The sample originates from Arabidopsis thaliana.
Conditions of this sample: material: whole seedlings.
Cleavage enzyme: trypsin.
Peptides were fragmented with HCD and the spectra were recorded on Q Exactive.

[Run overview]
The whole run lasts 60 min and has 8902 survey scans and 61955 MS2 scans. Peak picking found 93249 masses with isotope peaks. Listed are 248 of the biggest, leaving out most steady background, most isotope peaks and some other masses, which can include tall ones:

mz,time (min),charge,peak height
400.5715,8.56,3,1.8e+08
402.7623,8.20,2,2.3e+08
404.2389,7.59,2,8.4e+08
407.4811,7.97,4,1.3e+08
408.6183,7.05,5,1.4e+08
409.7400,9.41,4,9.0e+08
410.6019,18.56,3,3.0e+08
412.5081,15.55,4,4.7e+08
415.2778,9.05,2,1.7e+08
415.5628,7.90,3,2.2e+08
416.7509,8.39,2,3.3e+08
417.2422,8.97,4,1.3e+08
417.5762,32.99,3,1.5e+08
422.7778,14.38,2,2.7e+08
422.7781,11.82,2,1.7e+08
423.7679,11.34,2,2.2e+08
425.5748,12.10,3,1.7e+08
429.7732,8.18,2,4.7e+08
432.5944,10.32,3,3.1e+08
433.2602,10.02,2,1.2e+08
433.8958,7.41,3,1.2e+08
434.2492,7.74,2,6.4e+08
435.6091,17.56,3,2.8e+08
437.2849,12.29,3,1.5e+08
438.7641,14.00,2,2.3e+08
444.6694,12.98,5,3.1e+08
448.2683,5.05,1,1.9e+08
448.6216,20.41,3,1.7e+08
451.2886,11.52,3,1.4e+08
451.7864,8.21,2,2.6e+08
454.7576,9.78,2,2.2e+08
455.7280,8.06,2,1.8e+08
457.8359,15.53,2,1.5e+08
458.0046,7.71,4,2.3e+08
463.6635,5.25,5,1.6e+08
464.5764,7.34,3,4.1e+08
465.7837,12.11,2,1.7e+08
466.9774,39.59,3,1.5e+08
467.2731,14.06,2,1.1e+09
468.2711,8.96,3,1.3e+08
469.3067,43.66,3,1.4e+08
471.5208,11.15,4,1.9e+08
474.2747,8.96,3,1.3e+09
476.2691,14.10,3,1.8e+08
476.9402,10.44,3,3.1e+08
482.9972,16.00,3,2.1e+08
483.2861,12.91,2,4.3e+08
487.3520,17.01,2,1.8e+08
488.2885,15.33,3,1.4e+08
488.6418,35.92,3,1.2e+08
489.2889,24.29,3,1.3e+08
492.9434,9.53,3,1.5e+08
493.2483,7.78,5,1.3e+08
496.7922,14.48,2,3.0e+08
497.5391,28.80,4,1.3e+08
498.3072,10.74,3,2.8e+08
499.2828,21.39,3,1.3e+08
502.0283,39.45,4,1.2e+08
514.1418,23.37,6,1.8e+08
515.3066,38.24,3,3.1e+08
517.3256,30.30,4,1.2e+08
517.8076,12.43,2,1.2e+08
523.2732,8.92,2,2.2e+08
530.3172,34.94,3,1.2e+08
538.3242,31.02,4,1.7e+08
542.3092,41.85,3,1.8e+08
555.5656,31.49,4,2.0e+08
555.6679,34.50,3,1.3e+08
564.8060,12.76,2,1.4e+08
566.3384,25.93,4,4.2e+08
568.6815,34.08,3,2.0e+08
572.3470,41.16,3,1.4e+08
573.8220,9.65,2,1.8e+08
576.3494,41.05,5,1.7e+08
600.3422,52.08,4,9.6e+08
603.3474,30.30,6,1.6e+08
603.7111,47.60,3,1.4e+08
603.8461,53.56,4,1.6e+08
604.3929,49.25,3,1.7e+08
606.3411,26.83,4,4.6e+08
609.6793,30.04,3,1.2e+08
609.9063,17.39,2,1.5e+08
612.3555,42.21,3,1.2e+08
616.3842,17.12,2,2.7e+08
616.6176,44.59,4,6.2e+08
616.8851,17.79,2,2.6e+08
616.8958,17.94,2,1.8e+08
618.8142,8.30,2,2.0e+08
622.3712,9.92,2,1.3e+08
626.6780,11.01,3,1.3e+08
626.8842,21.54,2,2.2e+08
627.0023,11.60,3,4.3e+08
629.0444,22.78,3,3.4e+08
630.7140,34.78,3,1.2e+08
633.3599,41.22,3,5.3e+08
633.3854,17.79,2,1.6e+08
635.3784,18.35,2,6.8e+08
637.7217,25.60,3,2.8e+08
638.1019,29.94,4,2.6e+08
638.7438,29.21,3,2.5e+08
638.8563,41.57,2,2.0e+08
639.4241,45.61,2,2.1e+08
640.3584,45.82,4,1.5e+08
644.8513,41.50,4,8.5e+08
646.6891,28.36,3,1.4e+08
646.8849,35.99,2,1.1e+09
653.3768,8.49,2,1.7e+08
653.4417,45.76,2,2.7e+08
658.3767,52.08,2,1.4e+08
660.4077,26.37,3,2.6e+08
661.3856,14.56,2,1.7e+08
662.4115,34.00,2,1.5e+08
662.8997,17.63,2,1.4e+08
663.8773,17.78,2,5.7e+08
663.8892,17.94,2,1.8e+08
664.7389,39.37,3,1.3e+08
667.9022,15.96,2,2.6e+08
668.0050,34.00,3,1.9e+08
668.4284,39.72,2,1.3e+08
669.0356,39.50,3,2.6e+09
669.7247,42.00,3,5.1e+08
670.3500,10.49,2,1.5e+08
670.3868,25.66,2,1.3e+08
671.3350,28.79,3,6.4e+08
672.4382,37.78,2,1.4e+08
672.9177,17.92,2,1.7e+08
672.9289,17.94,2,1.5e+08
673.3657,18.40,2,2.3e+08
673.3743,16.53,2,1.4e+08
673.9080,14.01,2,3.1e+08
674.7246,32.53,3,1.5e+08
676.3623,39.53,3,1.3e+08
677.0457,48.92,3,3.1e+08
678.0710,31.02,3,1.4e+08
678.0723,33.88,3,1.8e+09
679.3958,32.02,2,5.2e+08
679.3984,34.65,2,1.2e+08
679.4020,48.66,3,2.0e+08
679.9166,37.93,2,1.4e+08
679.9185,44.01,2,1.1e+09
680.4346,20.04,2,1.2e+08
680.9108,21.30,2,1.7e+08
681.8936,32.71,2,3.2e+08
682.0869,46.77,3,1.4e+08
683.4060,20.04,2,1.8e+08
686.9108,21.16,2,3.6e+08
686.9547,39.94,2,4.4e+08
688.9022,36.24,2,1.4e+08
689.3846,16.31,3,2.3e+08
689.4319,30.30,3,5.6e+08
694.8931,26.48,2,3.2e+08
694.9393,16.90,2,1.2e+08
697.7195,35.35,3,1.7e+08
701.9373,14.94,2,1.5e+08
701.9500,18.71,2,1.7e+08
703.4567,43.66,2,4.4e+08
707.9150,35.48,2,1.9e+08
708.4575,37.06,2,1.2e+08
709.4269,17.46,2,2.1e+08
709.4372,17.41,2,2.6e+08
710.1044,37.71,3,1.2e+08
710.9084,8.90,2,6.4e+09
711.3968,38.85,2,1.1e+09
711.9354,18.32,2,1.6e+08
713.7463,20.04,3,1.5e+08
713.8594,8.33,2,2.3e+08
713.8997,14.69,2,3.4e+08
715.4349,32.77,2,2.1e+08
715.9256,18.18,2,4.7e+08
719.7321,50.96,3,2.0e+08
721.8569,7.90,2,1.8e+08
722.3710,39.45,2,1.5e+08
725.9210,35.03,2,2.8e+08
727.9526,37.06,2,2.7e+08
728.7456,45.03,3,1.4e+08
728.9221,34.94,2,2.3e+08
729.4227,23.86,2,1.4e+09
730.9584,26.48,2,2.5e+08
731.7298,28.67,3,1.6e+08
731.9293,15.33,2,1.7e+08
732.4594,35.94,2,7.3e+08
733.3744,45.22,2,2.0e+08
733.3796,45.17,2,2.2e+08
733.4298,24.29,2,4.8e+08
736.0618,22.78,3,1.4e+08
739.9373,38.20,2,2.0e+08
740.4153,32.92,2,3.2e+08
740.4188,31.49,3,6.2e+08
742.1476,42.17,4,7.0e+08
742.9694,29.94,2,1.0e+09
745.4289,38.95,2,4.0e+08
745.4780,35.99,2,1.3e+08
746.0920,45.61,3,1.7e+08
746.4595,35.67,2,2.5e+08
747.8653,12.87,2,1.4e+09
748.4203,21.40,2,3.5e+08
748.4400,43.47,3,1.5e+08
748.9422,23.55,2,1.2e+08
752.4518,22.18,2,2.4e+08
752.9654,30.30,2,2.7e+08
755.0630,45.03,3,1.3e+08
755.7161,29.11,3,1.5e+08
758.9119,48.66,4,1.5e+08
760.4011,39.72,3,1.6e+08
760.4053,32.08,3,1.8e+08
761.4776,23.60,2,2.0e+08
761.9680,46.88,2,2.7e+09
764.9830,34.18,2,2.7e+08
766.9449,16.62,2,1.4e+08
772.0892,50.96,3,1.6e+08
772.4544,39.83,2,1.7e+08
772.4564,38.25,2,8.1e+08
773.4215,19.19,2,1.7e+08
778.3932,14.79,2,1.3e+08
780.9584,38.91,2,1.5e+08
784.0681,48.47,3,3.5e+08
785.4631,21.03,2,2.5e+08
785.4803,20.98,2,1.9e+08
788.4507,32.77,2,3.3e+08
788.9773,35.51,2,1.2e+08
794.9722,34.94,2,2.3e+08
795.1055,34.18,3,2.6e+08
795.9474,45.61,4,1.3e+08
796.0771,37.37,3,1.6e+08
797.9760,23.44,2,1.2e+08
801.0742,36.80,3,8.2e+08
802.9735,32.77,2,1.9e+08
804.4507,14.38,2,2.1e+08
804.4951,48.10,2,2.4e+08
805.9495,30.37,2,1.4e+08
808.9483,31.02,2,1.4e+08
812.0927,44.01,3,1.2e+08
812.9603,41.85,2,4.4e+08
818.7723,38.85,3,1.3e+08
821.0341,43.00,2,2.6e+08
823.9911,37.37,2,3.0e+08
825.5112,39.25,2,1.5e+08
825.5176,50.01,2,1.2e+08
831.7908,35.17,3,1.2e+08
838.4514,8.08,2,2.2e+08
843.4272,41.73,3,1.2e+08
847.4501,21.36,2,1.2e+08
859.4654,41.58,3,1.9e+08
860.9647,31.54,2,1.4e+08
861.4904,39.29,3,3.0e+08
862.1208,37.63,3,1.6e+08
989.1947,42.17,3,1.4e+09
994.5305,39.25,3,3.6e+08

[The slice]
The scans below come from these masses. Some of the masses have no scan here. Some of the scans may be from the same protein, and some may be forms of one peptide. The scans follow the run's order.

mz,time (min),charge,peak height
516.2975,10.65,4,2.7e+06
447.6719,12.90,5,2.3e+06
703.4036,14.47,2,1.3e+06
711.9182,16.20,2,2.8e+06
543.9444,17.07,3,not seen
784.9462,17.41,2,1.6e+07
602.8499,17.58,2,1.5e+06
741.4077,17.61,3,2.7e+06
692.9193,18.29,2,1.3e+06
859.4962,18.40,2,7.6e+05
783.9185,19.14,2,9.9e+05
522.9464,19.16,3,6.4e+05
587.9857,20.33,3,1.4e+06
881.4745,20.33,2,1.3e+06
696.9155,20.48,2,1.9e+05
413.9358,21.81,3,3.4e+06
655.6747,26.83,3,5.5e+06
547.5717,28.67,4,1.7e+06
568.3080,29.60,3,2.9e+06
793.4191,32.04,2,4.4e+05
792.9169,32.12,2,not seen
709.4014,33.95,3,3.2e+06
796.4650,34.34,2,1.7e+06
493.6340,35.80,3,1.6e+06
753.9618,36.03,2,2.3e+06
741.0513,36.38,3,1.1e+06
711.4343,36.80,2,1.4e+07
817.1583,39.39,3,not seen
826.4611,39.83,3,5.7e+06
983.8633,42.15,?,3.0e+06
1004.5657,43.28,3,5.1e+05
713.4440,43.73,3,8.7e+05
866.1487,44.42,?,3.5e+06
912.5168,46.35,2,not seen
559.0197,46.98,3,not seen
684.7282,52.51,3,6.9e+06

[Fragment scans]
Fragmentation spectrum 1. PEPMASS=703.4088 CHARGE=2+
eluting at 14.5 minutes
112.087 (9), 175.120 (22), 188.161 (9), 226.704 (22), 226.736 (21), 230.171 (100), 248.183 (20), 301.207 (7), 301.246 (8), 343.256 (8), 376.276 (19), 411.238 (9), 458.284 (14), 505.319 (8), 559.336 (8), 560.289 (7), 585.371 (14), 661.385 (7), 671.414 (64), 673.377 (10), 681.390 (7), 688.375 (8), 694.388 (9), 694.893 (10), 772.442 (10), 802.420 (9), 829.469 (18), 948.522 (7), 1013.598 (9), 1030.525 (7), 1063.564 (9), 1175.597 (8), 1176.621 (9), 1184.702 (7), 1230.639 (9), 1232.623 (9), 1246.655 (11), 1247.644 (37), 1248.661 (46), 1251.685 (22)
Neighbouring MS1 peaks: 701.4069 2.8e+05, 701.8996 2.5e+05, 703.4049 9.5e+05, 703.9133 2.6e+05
Match: [+229.1629]-LDTENVEK[+229.1629]
Certainty: secure, 99%
Peak identities: 230.171 = cleaved tag | 343.256 = b1 | 376.276 = y1 | 458.284 = b2 | 505.319 = y2 | 559.336 = b3 | 688.375 = b4 | 694.388 = p-H2O(2+) | 694.893 = p-NH3(2+) | 802.420 = b5 | 829.469 = y5-H2O | 948.522 = y6 | 1030.525 = b7 | 1063.564 = y7

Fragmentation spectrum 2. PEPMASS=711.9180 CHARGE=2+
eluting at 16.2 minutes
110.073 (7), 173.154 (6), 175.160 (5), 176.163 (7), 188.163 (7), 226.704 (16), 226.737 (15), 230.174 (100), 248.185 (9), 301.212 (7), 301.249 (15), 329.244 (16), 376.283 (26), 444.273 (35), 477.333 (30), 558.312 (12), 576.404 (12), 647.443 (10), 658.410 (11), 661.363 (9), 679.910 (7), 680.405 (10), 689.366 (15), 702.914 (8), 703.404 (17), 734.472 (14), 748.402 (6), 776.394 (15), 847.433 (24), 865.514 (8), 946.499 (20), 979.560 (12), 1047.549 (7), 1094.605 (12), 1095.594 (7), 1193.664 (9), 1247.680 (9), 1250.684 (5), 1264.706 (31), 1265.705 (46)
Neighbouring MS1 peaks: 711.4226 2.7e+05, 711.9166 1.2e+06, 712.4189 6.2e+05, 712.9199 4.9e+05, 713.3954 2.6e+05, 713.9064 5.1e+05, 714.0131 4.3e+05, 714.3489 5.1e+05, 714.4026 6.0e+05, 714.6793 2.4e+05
Match: [+229.1629]-VDNMSAVTK[+229.1629]
Certainty: secure, 99%
Peak identities: 230.174 = cleaved tag | 301.249 = a1 | 329.244 = b1 | 376.283 = y1 | 444.273 = b2 | 477.333 = y2 | 558.312 = b3 | 576.404 = y3 | 647.443 = y4 | 661.363 = a4 | 689.366 = b4 | 702.914 = p-H2O(2+) | 703.404 = p-NH3(2+) | 734.472 = y5 | 748.402 = a5 | 776.394 = b5 | 847.433 = b6 | 865.514 = y6 | 946.499 = b7 | 979.560 = y7 | 1047.549 = b8 | 1094.605 = y8 | 1095.594 = y8+i

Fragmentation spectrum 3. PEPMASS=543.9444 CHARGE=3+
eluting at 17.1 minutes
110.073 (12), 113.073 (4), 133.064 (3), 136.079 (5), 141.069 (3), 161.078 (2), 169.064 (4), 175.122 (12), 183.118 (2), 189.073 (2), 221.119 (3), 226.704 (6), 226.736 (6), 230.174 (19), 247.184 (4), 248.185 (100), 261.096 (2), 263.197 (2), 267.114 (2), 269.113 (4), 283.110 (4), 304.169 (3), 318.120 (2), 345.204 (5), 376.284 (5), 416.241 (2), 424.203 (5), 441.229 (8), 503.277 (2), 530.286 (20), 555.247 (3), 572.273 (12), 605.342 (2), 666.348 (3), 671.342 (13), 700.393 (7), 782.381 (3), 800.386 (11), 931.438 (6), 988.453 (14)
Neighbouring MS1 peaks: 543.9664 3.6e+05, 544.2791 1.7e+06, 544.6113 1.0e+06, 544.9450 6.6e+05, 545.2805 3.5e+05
Match: no peptide assigned

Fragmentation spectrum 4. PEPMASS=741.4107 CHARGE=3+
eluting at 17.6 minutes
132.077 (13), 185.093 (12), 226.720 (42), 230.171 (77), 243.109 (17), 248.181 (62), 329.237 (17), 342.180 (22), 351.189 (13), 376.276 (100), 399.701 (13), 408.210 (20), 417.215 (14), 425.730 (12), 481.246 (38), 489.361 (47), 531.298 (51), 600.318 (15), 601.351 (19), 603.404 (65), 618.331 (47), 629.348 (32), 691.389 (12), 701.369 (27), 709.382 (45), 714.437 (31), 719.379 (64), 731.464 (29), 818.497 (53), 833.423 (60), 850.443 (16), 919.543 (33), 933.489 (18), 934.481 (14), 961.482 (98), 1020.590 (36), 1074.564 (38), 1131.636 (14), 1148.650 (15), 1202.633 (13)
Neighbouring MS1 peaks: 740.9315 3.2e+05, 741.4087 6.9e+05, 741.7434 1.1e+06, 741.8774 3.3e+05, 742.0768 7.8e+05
Match: [+229.1629]-VSDSTNQLQTTSQNLK[+229.1629]
Certainty: secure, 99%
Peak identities: 230.171 = cleaved tag | 243.109 = int NQ | 329.237 = b1 | 376.276 = y1 | 489.361 = y2 | 531.298 = b3 | 600.318 = b4-H2O | 603.404 = y3 | 618.331 = b4 | 691.389 = a5 | 701.369 = b5-H2O | 714.437 = y4-NH3 | 719.379 = b5 | 731.464 = y4 | 818.497 = y5 | 833.423 = b6 | 919.543 = y6 | 933.489 = a7 | 934.481 = a7+i | 961.482 = b7 | 1020.590 = y7 | 1074.564 = b8 | 1148.650 = y8 | 1202.633 = b9

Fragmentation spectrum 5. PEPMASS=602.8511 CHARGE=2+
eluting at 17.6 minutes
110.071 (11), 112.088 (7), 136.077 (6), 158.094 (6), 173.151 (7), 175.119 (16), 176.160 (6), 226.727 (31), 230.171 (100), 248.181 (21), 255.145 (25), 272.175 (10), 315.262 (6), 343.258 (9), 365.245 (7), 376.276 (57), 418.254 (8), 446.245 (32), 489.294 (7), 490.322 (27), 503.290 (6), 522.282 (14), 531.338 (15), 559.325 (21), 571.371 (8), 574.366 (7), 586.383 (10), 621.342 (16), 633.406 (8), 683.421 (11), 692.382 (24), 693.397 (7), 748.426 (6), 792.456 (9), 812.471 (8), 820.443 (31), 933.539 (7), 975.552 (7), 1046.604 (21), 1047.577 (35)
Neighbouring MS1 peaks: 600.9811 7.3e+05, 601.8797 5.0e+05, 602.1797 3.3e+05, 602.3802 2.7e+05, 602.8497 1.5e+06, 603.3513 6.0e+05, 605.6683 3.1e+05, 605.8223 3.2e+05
Match: [+229.1629]-YEVAQLPR
Certainty: secure, 99%
Peak identities: 112.088 = immonium R-NH3 | 136.077 = immonium Y | 158.094 = y1-NH3 | 175.119 = y1 | 230.171 = cleaved tag | 255.145 = y2-NH3 | 272.175 = y2 | 365.245 = a1 | 522.282 = b2 | 621.342 = b3 | 683.421 = y6 | 692.382 = b4 | 792.456 = a5 | 812.471 = y7 | 820.443 = b5 | 933.539 = b6

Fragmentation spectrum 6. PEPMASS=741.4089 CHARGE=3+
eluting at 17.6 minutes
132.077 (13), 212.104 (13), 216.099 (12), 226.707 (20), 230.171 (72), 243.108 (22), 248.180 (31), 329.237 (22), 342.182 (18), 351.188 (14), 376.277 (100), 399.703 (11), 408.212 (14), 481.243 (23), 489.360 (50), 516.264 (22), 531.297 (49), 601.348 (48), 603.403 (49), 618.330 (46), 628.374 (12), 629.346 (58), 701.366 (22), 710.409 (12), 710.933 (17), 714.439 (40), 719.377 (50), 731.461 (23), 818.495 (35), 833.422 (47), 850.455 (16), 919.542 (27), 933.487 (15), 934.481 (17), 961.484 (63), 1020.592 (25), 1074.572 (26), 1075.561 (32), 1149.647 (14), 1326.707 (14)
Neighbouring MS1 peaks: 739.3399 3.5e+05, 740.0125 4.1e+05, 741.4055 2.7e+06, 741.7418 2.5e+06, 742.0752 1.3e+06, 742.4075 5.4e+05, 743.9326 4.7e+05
Same precursor as scan 4 and at about the same time. Recurring here: scan 4's b8, y1, y2, y3, y4, y5, y6 and y7.
Match: [+229.1629]-VSDSTNQLQTTSQNLK[+229.1629]
Certainty: probable, 90%
Peak identities: 216.099 = int TN | 230.171 = cleaved tag | 243.108 = int NQ | 329.237 = b1 | 376.277 = y1 | 489.360 = y2 | 531.297 = b3 | 603.403 = y3 | 618.330 = b4 | 701.366 = b5-H2O | 714.439 = y4-NH3 | 719.377 = b5 | 731.461 = y4 | 818.495 = y5 | 833.422 = b6 | 919.542 = y6 | 933.487 = a7 | 934.481 = a7+i | 961.484 = b7 | 1020.592 = y7 | 1074.572 = b8 | 1075.561 = b8+i

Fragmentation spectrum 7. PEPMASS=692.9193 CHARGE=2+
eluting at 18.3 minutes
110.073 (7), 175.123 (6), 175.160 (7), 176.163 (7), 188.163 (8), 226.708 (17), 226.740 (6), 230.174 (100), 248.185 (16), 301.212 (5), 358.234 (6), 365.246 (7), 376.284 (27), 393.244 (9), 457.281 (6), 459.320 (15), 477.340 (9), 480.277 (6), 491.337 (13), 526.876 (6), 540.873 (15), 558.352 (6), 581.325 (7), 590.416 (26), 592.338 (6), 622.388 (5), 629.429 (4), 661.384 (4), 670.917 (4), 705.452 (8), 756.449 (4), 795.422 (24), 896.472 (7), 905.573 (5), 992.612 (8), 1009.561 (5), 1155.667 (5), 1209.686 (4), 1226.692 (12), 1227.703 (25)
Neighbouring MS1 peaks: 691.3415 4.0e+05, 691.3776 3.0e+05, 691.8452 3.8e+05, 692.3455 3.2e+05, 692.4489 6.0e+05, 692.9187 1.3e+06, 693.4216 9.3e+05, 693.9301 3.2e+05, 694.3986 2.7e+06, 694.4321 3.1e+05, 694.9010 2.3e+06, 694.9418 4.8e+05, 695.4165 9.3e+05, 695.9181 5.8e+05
Match: [+229.1629]-YSTVDTLK[+229.1629]
Certainty: secure, 99%
Peak identities: 230.174 = cleaved tag | 365.246 = a1 | 376.284 = y1 | 393.244 = b1 | 480.277 = b2 | 581.325 = b3 | 590.416 = y3 | 705.452 = y4 | 795.422 = b5 | 896.472 = b6 | 905.573 = y6 | 992.612 = y7 | 1009.561 = b7

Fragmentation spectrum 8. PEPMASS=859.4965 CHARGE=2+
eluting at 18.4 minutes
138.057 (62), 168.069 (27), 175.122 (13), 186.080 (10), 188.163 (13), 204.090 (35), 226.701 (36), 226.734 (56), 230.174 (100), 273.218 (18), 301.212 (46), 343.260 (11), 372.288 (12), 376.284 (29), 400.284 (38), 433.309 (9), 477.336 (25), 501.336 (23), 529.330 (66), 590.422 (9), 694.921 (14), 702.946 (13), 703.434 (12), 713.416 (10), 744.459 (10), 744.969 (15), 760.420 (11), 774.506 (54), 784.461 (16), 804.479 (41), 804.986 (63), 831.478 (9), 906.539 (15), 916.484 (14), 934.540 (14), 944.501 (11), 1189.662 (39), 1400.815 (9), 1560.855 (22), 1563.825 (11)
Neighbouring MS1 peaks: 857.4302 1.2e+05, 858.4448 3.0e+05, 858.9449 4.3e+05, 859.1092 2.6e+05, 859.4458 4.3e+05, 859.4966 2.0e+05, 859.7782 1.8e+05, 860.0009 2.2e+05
Match: [+229.1629]-AVEPSAC[+57.0215]PSLTK[+229.1629]
Certainty: secure, 99%
Peak identities: 230.174 = cleaved tag | 273.218 = a1 | 301.212 = b1 | 372.288 = a2 | 376.284 = y1 | 400.284 = b2 | 477.336 = y2 | 501.336 = a3 | 529.330 = b3 | 590.422 = y3 | 713.416 = b5 | 774.506 = y5 | 784.461 = b6 | 916.484 = a7 | 934.540 = y6 | 944.501 = b7 | 1189.662 = y9

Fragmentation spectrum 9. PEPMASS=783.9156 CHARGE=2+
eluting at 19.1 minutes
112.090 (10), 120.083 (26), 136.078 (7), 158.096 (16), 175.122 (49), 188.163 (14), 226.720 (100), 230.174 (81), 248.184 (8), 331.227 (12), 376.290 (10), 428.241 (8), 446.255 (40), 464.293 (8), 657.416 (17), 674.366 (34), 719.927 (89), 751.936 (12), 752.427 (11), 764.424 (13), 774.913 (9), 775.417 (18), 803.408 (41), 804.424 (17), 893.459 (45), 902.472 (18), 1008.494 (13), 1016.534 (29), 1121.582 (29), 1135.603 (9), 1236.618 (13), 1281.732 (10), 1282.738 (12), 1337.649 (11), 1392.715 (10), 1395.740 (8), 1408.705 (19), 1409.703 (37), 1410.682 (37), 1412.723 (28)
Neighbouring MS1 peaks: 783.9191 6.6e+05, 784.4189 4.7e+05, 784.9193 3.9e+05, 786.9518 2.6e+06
Match: [+229.1629]-TDIDEVNFQTR
Certainty: secure, 99%
Peak identities: 112.090 = immonium R-NH3 | 120.083 = immonium F | 158.096 = y1-NH3 | 175.122 = y1 | 230.174 = cleaved tag | 331.227 = b1 | 428.241 = b2-H2O | 446.255 = b2 | 674.366 = b4 | 764.424 = y6 | 774.913 = p-H2O(2+) | 775.417 = p-NH3(2+) | 803.408 = b5 | 804.424 = b5+i | 893.459 = y7 | 902.472 = b6 | 1008.494 = y8 | 1016.534 = b7 | 1121.582 = y9 | 1236.618 = y10 | 1392.715 = b10

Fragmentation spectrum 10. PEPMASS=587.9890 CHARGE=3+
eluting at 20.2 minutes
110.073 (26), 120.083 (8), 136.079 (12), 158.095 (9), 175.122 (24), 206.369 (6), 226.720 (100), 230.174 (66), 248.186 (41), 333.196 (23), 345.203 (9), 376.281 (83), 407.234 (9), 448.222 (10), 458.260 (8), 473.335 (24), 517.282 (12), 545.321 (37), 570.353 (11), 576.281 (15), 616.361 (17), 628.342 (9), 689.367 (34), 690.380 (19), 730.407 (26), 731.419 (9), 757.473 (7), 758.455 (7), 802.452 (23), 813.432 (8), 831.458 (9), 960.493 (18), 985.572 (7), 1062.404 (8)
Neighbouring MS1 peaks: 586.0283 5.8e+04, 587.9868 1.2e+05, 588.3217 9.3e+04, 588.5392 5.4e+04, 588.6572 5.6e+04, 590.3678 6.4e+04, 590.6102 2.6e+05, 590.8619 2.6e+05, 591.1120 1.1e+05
Match: [+229.1629]-SLDANTEIIQDTGR
Certainty: secure, 99%
Peak identities: 158.095 = y1-NH3 | 175.122 = y1 | 230.174 = cleaved tag | 333.196 = y3 | 448.222 = y4 | 545.321 = b3 | 576.281 = y5 | 616.361 = b4 | 689.367 = y6 | 690.380 = y6+i | 730.407 = b5 | 731.419 = b5+i | 802.452 = y7 | 813.432 = b6-H2O | 831.458 = b6 | 960.493 = b7

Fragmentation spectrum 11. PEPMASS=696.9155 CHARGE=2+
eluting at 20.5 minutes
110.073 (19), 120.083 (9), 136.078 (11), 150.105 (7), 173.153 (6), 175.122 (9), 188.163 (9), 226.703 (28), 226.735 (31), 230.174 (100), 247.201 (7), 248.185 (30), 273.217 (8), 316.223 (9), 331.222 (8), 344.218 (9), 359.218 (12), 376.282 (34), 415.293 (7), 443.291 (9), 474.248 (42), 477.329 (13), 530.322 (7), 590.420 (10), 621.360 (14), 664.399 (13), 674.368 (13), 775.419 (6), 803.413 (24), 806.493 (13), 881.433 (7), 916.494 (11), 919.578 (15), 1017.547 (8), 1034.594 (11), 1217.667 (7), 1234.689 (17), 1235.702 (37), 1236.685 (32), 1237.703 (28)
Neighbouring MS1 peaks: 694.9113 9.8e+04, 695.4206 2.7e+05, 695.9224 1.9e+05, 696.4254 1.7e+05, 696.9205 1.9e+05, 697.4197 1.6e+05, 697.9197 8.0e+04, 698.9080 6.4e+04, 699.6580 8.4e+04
Match: [+229.1629]-EDISELTK[+229.1629]
Certainty: secure, 99%
Peak identities: 230.174 = cleaved tag | 331.222 = a1 | 359.218 = b1 | 376.282 = y1 | 474.248 = b2 | 477.329 = y2 | 590.420 = y3 | 674.368 = b4 | 775.419 = a5 | 803.413 = b5 | 806.493 = y5 | 916.494 = b6 | 919.578 = y6 | 1017.547 = b7 | 1034.594 = y7

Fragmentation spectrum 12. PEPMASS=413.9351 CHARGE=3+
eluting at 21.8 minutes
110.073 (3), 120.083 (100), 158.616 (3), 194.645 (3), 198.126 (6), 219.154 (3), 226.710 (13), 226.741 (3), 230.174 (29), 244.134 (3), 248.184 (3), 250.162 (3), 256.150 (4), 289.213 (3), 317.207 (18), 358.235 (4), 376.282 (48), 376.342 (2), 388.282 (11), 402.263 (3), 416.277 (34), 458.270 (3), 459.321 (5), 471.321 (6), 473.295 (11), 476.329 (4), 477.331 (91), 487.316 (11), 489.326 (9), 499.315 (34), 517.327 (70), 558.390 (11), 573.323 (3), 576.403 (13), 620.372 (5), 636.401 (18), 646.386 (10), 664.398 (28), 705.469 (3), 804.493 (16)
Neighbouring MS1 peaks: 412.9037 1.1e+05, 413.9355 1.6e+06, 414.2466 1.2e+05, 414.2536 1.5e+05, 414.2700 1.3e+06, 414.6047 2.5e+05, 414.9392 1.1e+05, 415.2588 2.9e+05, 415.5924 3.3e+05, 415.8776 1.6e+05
Match: [+229.1629]-SVTFVTK[+229.1629]
Certainty: secure, 99%
Peak identities: 120.083 = immonium F | 230.174 = cleaved tag | 289.213 = a1 | 317.207 = b1 | 376.282 = y1 | 388.282 = a2 | 416.277 = b2 | 459.321 = y2-H2O | 477.331 = y2 | 499.315 = b3-H2O | 517.327 = b3 | 558.390 = y3-H2O | 576.403 = y3 | 636.401 = a4 | 646.386 = b4-H2O | 664.398 = b4 | 705.469 = y4-H2O

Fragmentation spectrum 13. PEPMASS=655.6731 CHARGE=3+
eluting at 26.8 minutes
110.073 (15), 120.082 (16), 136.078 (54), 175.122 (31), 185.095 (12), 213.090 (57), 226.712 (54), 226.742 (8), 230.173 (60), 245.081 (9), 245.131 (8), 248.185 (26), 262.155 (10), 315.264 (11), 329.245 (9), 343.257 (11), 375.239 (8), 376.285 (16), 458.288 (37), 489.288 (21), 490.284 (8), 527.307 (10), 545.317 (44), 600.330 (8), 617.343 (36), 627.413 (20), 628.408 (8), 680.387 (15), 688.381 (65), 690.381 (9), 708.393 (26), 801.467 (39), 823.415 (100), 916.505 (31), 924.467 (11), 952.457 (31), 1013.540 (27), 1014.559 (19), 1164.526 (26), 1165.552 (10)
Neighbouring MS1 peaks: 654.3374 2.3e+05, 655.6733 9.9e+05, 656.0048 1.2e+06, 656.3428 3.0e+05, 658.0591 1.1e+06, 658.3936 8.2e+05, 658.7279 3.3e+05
Match: [+229.1629]-IDSYDEPDLAQNLSR
Certainty: secure, 99%
Peak identities: 136.078 = immonium Y | 175.122 = y1 | 185.095 = int PD-CO | 213.090 = int PD | 230.173 = cleaved tag | 245.081 = int DE | 245.131 = y2-NH3 | 262.155 = y2 | 315.264 = a1 | 343.257 = b1 | 375.239 = y3 | 458.288 = b2 | 489.288 = y4 | 490.284 = y4+i | 527.307 = b3-H2O | 545.317 = b3 | 600.330 = y5-NH3 | 617.343 = y5 | 680.387 = a4 | 688.381 = y6 | 690.381 = b4-H2O | 708.393 = b4 | 801.467 = y7 | 823.415 = b5 | 916.505 = y8 | 924.467 = a6 | 952.457 = b6 | 1013.540 = y9 | 1014.559 = y9+i | 1164.526 = b8

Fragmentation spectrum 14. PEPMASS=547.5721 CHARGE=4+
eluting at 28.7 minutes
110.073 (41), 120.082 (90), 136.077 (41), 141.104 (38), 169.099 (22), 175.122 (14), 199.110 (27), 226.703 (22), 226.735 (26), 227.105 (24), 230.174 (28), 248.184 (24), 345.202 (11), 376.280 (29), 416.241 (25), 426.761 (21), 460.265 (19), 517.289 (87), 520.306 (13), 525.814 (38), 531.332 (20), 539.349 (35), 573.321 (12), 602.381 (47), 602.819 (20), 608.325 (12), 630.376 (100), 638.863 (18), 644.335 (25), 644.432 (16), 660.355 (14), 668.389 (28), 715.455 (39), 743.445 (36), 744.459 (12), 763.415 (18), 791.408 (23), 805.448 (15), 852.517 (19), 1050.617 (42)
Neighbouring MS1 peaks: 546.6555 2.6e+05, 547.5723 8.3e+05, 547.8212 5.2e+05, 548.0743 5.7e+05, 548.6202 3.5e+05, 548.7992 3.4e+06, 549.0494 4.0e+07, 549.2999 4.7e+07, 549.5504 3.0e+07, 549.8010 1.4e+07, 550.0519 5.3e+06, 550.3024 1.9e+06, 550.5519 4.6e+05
Match: [+229.1629]-TEGIIPAPEPTHAIAATIR
Certainty: secure, 99%
Peak identities: 110.073 = immonium H | 141.104 = int PA-CO | 169.099 = int PA | 175.122 = y1 | 199.110 = int PT | 227.105 = int PE | 230.174 = cleaved tag | 426.761 = y8(2+) | 460.265 = b2 | 517.289 = b3 | 525.814 = y10(2+) | 531.332 = y5 | 602.381 = a4 | 630.376 = b4 | 638.863 = y12(2+) | 715.455 = y7 | 763.415 = b13-H2O(2+) | 852.517 = y8 | 1050.617 = y10

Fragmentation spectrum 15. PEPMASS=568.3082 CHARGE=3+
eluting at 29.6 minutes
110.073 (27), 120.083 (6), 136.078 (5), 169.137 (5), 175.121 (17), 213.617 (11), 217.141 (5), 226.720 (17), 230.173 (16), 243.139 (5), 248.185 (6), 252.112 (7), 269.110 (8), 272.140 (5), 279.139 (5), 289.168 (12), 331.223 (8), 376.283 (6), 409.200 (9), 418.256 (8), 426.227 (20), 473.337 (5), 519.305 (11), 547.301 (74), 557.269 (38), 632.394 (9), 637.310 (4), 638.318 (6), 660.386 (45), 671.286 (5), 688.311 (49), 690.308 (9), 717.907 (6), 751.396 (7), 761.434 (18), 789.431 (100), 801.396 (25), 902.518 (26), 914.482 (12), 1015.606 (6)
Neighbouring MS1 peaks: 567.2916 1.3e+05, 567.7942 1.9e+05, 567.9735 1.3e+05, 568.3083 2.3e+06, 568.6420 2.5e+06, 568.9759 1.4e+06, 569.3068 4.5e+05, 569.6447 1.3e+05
Match: unassigned

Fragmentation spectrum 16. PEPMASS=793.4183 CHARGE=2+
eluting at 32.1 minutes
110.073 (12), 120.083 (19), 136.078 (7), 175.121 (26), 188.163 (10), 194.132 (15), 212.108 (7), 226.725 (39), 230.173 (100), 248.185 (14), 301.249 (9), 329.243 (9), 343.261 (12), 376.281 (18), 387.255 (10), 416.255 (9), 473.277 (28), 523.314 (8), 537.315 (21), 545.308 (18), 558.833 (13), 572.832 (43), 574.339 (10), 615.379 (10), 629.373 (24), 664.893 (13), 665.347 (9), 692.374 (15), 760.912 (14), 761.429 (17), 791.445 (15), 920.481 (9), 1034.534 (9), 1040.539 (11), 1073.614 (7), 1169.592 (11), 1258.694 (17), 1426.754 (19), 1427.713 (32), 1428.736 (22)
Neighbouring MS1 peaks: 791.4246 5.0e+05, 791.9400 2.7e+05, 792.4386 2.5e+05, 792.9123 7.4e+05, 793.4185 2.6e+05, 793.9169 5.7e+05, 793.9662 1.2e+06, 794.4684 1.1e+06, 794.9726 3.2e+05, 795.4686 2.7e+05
Match: [+229.1629]-WEFVENQTFR at M+1
Certainty: secure, 99%
Peak identities: 120.083 = immonium F | 175.121 = y1 | 230.173 = cleaved tag | 416.255 = b1 | 545.308 = b2 | 665.347 = y5 | 692.374 = b3 | 791.445 = b4 | 920.481 = b5 | 1034.534 = b6 | 1040.539 = y8 | 1169.592 = y9

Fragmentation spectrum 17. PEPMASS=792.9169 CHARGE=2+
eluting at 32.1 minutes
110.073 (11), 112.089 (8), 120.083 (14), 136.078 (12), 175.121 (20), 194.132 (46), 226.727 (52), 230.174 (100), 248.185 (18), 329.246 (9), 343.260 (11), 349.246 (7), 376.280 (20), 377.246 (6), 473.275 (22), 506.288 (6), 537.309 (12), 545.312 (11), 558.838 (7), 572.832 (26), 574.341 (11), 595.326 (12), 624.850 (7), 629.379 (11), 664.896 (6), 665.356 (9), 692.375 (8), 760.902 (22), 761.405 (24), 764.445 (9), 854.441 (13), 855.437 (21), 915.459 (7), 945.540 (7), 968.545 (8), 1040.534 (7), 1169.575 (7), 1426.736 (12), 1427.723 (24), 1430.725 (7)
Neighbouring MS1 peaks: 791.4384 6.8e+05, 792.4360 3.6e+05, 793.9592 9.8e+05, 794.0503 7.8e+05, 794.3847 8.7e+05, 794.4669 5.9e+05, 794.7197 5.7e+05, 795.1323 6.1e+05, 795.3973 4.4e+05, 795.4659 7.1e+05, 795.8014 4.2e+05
Match: [+229.1629]-WEFVENQTFR
Certainty: probable, 90%
Peak identities: 112.089 = immonium R-NH3 | 120.083 = immonium F | 175.121 = y1 | 230.174 = cleaved tag | 545.312 = b2 | 665.356 = y5 | 692.375 = b3 | 1040.534 = y8 | 1169.575 = y9

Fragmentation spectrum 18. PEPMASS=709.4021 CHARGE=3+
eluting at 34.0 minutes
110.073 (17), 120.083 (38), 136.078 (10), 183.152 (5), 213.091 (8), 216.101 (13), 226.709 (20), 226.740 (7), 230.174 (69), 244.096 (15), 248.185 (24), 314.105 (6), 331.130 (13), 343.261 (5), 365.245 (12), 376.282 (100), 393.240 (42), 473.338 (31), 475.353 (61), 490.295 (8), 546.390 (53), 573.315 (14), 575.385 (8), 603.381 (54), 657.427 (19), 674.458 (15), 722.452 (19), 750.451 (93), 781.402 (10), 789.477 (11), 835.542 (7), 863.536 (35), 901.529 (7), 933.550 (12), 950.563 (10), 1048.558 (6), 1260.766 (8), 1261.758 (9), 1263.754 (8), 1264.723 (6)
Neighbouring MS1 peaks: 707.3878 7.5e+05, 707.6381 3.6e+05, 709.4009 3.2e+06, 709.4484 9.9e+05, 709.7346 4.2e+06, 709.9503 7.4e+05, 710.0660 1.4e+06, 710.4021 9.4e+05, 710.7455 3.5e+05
Match: [+229.1629]-YPLFISQDGSDQAVK[+229.1629]
Certainty: secure, 99%
Peak identities: 120.083 = immonium F | 136.078 = immonium Y | 216.101 = int SQ | 230.174 = cleaved tag | 244.096 = int QD | 331.130 = int SQD | 365.245 = a1 | 376.282 = y1 | 393.240 = b1 | 475.353 = y2 | 490.295 = b2 | 546.390 = y3 | 575.385 = a3 | 603.381 = b3 | 657.427 = y4-NH3 | 674.458 = y4 | 722.452 = a4 | 750.451 = b4 | 789.477 = y5 | 835.542 = a5 | 863.536 = b5 | 950.563 = b6 | 1048.558 = y8

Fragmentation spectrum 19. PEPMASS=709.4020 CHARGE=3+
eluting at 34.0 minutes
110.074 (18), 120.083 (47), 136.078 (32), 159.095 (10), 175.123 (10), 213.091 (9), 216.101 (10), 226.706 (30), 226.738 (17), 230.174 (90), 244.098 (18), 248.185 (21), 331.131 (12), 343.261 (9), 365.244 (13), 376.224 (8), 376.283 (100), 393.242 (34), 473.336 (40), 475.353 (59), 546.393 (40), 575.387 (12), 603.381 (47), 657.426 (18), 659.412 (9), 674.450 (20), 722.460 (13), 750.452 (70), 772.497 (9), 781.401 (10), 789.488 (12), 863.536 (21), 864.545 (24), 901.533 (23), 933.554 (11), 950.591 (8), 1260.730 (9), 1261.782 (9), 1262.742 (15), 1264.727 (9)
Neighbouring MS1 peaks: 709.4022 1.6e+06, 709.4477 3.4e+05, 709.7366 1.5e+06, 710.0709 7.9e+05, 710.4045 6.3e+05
Same precursor as scan 18 and at about the same time. The peaks in common include that scan's b3, b4, b5, y1, y2, y3, y4 and y5.
Match: [+229.1629]-YPLFISQDGSDQAVK[+229.1629]
Certainty: secure, 99%
Peak identities: 120.083 = immonium F | 136.078 = immonium Y | 216.101 = int SQ | 230.174 = cleaved tag | 244.098 = int QD | 331.131 = int SQD | 365.244 = a1 | 376.283 = y1 | 393.242 = b1 | 475.353 = y2 | 546.393 = y3 | 575.387 = a3 | 603.381 = b3 | 657.426 = y4-NH3 | 674.450 = y4 | 722.460 = a4 | 750.452 = b4 | 789.488 = y5 | 863.536 = b5

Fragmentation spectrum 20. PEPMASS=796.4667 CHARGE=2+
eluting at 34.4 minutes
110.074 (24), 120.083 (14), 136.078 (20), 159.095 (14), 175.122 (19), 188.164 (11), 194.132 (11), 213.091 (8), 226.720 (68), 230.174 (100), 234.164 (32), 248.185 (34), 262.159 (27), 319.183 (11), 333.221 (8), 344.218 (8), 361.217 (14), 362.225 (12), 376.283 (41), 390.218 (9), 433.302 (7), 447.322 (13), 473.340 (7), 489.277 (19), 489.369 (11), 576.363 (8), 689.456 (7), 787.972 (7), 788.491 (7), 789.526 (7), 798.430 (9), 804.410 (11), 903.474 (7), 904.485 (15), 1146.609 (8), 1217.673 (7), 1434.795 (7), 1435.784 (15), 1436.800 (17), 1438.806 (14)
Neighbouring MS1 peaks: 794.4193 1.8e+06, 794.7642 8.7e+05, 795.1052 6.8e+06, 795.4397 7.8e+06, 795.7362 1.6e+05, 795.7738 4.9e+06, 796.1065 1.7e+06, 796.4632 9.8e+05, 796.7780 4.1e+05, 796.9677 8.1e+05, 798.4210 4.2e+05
Match: [+229.1629]-MQWEVLEAK[+229.1629]
Certainty: secure, 99%
Peak identities: 159.095 = immonium W | 230.174 = cleaved tag | 333.221 = a1 | 361.217 = b1 | 376.283 = y1 | 447.322 = y2 | 489.277 = b2 | 576.363 = y3 | 689.456 = y4 | 804.410 = b4 | 903.474 = b5

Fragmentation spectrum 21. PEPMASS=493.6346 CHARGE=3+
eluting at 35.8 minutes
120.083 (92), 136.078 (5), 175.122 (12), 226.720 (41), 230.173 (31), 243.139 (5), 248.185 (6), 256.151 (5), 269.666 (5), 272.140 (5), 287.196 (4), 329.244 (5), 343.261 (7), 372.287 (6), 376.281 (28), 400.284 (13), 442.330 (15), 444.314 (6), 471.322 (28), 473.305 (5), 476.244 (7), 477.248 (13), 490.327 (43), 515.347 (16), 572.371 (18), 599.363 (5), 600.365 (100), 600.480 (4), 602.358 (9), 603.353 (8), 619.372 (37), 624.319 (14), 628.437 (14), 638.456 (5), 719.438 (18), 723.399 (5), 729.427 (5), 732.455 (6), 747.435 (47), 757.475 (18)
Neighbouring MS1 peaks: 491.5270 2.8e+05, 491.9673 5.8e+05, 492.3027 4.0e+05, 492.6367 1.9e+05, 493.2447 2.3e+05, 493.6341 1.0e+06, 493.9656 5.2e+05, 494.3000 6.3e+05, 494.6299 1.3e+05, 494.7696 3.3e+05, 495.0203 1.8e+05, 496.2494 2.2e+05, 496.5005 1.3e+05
Match: [+229.1629]-GLAEFLENK[+229.1629]
Certainty: secure, 99%
Peak identities: 120.083 = immonium F | 230.173 = cleaved tag | 243.139 = int LE | 287.196 = b1 | 372.287 = a2 | 376.281 = y1 | 400.284 = b2 | 471.322 = b3 | 473.305 = y2-NH3 | 490.327 = y2 | 572.371 = a4 | 600.365 = b4 | 619.372 = y3 | 719.438 = a5 | 729.427 = b5-H2O | 732.455 = y4 | 747.435 = b5

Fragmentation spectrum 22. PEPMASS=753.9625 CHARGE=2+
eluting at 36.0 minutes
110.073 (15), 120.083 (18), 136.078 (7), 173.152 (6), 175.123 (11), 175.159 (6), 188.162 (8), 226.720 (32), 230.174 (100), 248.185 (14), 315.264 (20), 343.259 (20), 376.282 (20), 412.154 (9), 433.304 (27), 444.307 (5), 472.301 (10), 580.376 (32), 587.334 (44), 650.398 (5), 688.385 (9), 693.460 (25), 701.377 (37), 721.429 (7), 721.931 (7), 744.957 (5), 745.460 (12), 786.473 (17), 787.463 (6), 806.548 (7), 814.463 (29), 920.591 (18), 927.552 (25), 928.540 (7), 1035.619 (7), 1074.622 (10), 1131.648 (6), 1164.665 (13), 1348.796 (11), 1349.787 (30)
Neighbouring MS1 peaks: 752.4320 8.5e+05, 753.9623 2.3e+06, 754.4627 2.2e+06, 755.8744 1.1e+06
Match: [+229.1629]-IEDNILFGK[+229.1629]
Certainty: probable, 90%
Peak identities: 120.083 = immonium F | 230.174 = cleaved tag | 315.264 = a1 | 343.259 = b1 | 376.282 = y1 | 433.304 = y2 | 444.307 = a2 | 472.301 = b2 | 580.376 = y3 | 587.334 = b3 | 693.460 = y4 | 701.377 = b4 | 744.957 = p-H2O(2+) | 786.473 = a5 | 787.463 = a5+i | 806.548 = y5 | 814.463 = b5 | 920.591 = y6 | 927.552 = b6 | 928.540 = b6+i | 1035.619 = y7 | 1074.622 = b7 | 1131.648 = b8 | 1164.665 = y8

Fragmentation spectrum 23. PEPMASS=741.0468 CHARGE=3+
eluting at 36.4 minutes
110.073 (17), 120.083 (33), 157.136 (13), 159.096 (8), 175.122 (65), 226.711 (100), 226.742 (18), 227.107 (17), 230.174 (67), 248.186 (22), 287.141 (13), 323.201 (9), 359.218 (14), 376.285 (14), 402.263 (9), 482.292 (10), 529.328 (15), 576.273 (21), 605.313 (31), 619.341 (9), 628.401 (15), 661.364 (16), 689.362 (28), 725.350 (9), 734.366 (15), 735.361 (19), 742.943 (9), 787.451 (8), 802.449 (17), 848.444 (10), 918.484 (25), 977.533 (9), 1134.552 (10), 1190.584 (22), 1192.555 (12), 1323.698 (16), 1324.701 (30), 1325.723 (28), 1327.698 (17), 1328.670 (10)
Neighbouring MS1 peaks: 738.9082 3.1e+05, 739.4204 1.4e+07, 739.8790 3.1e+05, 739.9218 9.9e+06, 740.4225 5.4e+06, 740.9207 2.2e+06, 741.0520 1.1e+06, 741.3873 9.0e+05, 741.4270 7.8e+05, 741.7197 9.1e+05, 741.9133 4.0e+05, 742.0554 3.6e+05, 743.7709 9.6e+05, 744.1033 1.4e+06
Match: [+229.1629]-EC[+57.0215]GILTDDGIAIEGPEFR
Certainty: probable, 95%
Peak identities: 120.083 = immonium F | 175.122 = y1 | 230.174 = cleaved tag | 359.218 = b1 | 576.273 = b3 | 605.313 = y5 | 661.364 = a4 | 689.362 = b4 | 734.366 = y6 | 802.449 = b5 | 918.484 = y8 | 1190.584 = b9

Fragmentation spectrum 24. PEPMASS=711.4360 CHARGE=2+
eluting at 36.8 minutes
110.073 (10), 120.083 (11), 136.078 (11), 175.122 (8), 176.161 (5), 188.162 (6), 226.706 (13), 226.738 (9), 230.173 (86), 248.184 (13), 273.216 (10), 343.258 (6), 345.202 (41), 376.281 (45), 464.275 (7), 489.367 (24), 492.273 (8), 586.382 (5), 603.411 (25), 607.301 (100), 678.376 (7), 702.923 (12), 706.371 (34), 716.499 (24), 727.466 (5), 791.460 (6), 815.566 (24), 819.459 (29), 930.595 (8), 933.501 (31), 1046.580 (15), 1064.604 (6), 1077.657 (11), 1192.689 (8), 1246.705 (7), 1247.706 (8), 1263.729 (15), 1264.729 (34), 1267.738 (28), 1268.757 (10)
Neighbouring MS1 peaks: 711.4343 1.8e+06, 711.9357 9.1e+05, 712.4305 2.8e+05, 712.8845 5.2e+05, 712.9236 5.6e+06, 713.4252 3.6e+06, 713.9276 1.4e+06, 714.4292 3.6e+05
Match: [+229.1629]-DFDVLNLK[+229.1629]
Certainty: secure, 99%
Peak identities: 120.083 = immonium F | 230.173 = cleaved tag | 345.202 = b1 | 376.281 = y1 | 464.275 = a2 | 489.367 = y2 | 492.273 = b2 | 586.382 = y3-NH3 | 603.411 = y3 | 607.301 = b3 | 678.376 = a4 | 702.923 = p-NH3(2+) | 706.371 = b4 | 716.499 = y4 | 791.460 = a5 | 815.566 = y5 | 819.459 = b5 | 930.595 = y6 | 933.501 = b6 | 1046.580 = b7 | 1077.657 = y7

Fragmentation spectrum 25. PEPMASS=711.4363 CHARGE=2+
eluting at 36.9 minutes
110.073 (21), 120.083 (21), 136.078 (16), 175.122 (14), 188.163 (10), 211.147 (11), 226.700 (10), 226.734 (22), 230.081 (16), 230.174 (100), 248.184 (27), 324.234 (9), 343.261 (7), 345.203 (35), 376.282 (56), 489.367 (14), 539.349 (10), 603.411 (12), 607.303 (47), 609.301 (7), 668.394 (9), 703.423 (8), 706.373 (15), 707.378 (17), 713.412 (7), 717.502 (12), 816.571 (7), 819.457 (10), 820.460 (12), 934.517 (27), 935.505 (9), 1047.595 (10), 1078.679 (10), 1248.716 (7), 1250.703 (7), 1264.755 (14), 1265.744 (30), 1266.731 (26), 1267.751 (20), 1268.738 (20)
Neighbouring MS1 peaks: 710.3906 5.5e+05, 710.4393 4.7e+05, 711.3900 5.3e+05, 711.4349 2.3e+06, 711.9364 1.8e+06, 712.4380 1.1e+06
The same precursor as scan 24 and at about the same time. The peaks in common include that scan's b1, b3, b4, b5, y1, y2 and y3.
Match: [+229.1629]-DFDVLNLK[+229.1629]
Certainty: secure, 99%
Peak identities: 120.083 = immonium F | 230.174 = cleaved tag | 345.203 = b1 | 376.282 = y1 | 489.367 = y2 | 603.411 = y3 | 607.303 = b3 | 706.373 = b4 | 819.457 = b5

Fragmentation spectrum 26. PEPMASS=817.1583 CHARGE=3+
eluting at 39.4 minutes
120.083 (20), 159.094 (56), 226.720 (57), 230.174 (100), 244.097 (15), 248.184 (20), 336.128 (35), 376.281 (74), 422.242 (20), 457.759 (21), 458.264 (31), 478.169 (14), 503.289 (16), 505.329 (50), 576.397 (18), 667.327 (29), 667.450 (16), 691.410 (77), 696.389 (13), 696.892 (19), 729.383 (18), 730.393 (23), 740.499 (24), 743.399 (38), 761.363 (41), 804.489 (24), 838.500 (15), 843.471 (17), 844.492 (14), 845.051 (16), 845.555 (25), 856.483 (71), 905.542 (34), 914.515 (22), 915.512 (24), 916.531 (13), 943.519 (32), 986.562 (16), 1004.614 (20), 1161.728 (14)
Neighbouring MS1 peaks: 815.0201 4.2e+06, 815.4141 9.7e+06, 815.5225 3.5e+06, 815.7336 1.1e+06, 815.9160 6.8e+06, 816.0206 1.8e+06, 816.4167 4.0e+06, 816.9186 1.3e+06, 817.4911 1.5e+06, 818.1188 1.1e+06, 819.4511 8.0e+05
Match: [+229.1629]-SAEEN[+0.9840]GLK[+229.1629]PILFDSLK[+229.1629]
Certainty: probable, 85%
Lower-ranked matches: other, outside chance, 15%
Peak identities: 120.083 = immonium F | 230.174 = cleaved tag | 376.281 = y1 | 576.397 = y3 | 761.363 = b5 | 838.500 = y5 | 845.051 = y11(2+) | 845.555 = y11(2+)+i | 1161.728 = y8

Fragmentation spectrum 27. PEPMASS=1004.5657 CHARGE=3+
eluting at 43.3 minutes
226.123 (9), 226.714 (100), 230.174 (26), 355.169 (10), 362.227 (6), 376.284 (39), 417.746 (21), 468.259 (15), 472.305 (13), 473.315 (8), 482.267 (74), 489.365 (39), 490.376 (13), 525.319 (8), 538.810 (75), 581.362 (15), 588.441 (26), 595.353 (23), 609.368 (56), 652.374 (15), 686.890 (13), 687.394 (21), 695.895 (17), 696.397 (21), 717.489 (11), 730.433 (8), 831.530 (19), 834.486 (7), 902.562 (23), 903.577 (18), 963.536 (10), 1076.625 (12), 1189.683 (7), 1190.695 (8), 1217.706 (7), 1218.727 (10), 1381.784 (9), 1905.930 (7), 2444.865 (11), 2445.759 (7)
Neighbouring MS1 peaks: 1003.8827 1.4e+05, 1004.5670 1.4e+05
Match: [+229.1629]-IEHPQELINSIQYSDLANEVLK[+229.1629]
Certainty: secure, 99%
Peak identities: 226.123 = int PQ | 230.174 = cleaved tag | 355.169 = int PQE | 376.284 = y1 | 417.746 = b5(2+) | 468.259 = int PQEL | 472.305 = b2 | 473.315 = b2+i | 482.267 = b6(2+) | 489.365 = y2 | 490.376 = y2+i | 538.810 = b7(2+) | 581.362 = a3 | 588.441 = y3 | 595.353 = b8(2+) | 609.368 = b3 | 652.374 = b9(2+) | 686.890 = b10-H2O(2+) | 687.394 = b10-H2O(2+)+i | 695.895 = b10(2+) | 696.397 = b10(2+)+i | 717.489 = y4 | 831.530 = y5 | 834.486 = b5 | 902.562 = y6 | 903.577 = y6+i | 963.536 = b6 | 1076.625 = b7 | 1189.683 = b8 | 1190.695 = b8+i | 1217.706 = y9 | 1218.727 = y9+i

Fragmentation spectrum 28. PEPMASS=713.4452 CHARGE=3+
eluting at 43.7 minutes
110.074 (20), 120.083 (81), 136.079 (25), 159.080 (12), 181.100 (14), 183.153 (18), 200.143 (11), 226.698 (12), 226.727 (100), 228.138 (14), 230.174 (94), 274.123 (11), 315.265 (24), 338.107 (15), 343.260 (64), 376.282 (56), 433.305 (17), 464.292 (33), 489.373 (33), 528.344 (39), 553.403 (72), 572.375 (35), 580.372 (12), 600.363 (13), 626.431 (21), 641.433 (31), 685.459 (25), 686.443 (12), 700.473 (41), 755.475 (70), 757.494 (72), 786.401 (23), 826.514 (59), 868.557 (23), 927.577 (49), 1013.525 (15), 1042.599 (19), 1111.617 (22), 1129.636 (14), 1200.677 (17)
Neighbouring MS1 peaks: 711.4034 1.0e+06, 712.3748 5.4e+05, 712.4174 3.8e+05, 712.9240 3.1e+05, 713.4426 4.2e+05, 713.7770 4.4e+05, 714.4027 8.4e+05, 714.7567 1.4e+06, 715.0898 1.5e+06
Match: [+229.1629]-GGALLNIITEPGFHLK[+229.1629]
Certainty: secure, 99%
Peak identities: 110.074 = immonium H | 120.083 = immonium F | 230.174 = cleaved tag | 376.282 = y1 | 464.292 = y6(2+) | 489.373 = y2 | 528.344 = b4 | 626.431 = y3 | 641.433 = b5 | 755.475 = b6 | 868.557 = b7 | 927.577 = y6

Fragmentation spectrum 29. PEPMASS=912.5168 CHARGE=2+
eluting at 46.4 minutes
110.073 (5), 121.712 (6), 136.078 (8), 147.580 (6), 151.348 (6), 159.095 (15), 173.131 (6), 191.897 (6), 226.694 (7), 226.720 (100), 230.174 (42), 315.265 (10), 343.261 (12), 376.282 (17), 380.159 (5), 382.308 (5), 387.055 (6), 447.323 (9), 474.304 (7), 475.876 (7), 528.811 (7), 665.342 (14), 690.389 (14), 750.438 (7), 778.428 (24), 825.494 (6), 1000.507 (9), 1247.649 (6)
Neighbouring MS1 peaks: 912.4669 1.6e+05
Match: [+229.1629]-IMTDYFTYLAK[+229.1629]
Certainty: probable, 95%
Peak identities: 136.078 = immonium Y | 230.174 = cleaved tag | 315.265 = a1 | 343.261 = b1 | 376.282 = y1 | 380.159 = int TDY | 447.323 = y2 | 474.304 = b2 | 690.389 = b4 | 1000.507 = b6

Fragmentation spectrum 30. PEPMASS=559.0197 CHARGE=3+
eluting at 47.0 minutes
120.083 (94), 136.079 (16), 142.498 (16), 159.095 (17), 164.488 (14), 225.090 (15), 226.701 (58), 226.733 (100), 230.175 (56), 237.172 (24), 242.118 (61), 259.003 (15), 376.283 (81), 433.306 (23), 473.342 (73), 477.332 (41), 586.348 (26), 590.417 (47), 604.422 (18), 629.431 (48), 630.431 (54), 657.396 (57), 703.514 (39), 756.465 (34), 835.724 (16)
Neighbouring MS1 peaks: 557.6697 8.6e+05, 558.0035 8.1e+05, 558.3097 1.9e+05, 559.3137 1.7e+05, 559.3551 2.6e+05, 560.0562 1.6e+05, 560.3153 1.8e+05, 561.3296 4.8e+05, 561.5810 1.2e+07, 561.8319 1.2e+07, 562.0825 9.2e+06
Match: no reliable match

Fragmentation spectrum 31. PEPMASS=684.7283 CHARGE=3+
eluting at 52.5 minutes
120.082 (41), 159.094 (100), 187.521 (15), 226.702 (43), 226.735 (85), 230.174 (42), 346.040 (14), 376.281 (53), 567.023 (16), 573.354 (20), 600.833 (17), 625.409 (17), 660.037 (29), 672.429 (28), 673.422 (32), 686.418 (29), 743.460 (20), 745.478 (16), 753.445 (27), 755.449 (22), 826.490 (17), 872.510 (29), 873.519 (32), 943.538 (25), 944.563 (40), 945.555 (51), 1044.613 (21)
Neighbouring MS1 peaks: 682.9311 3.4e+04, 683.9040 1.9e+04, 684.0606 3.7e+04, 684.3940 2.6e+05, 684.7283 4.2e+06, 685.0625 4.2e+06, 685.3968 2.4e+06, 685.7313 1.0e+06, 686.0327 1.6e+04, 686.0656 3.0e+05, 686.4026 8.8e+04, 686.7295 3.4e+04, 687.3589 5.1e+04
Match: none found

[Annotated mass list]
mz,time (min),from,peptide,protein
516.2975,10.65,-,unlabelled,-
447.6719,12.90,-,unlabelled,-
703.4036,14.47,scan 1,[+229.1629]-LDTENVEK[+229.1629],XPD
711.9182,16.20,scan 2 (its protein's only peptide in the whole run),[+229.1629]-VDNMSAVTK[+229.1629],T16L1.30 (rests on one peptide)
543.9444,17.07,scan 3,unlabelled,-
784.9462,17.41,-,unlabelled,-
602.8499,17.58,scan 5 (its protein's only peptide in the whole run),[+229.1629]-YEVAQLPR,Low temperature viability protein (A0A5S9XJE9) (rests on one peptide)
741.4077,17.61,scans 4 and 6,[+229.1629]-VSDSTNQLQTTSQNLK[+229.1629],hypothetical protein (A0A7G2F241)
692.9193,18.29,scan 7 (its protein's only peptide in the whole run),[+229.1629]-YSTVDTLK[+229.1629],RH10 (rests on one peptide)
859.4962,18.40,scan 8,[+229.1629]-AVEPSAC[+57.0215]PSLTK[+229.1629],tryptophan synthase (A0A178UFQ0)
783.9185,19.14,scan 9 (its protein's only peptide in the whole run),[+229.1629]-TDIDEVNFQTR,TRB1 (rests on one peptide)
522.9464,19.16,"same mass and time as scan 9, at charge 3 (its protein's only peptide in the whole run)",[+229.1629]-TDIDEVNFQTR,TRB1 (rests on one peptide)
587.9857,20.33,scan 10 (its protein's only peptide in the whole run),[+229.1629]-SLDANTEIIQDTGR,F3I6.21 (rests on one peptide)
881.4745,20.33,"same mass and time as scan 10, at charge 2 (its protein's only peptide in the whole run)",[+229.1629]-SLDANTEIIQDTGR,F3I6.21 (rests on one peptide)
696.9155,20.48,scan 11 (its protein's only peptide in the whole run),[+229.1629]-EDISELTK[+229.1629],T16K5.150 (rests on one peptide)
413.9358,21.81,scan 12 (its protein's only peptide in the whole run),[+229.1629]-SVTFVTK[+229.1629],NIT1 (rests on one peptide)
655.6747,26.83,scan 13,[+229.1629]-IDSYDEPDLAQNLSR,ITPK4
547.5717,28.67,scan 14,[+229.1629]-TEGIIPAPEPTHAIAATIR,tryptophan synthase (A0A178UFQ0)
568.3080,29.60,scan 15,unlabelled,-
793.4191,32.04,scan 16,[+229.1629]-WEFVENQTFR at M+1,At1g43910
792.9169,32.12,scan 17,[+229.1629]-WEFVENQTFR,At1g43910
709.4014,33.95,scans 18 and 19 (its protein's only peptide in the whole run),[+229.1629]-YPLFISQDGSDQAVK[+229.1629],non-specific serine/threonine protein kinase (A0A5S9XZP4) (rests on one peptide)
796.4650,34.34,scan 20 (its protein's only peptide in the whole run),[+229.1629]-MQWEVLEAK[+229.1629],EXO70A1 (rests on one peptide)
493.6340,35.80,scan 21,[+229.1629]-GLAEFLENK[+229.1629],At1g43910
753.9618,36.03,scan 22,[+229.1629]-IEDNILFGK[+229.1629],-
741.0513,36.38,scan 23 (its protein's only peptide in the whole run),[+229.1629]-EC[+57.0215]GILTDDGIAIEGPEFR,ACA1 (rests on one peptide)
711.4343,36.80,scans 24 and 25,[+229.1629]-DFDVLNLK[+229.1629],hypothetical protein (A0A7G2F241)
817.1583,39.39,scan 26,[+229.1629]-SAEEN[+0.9840]GLK[+229.1629]PILFDSLK[+229.1629],ITPK4
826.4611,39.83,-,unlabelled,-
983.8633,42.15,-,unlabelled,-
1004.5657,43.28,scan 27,[+229.1629]-IEHPQELINSIQYSDLANEVLK[+229.1629],hypothetical protein (A0A7G2F241)
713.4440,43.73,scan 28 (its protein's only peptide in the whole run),[+229.1629]-GGALLNIITEPGFHLK[+229.1629],hypothetical protein (A0A654ERL1) (rests on one peptide)
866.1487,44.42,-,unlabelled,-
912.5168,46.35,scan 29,[+229.1629]-IMTDYFTYLAK[+229.1629],At1g43910
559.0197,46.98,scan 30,unlabelled,-
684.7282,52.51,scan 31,unlabelled,-

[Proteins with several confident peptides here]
- Scans 4, 6, 24, 25 and 27: 3 peptides of hypothetical protein (AT9943_LOCUS17149, A0A7G2F241). These scans cover residues 691-706, 743-764 and 844-851 of its 1039 residues.
- Scans 8 and 14: 2 peptides of tryptophan synthase (AXX17_At5g35860, A0A178UFQ0). These scans cover residues 345-356 and 430-448 of its 506 residues.
- Scans 13 and 26: 2 peptides of Inositol 1,3,4-trisphosphate 5/6-kinase 4 (ITPK4, O80568). These scans cover residues 291-305 and 385-400 of its 488 residues.
- Scans 16, 17, 21 and 29: 3 peptides of AAA-ATPase At1g43910 (At1g43910, Q9LP11). These scans cover residues 68-77, 159-169 and 441-449 of its 475 residues.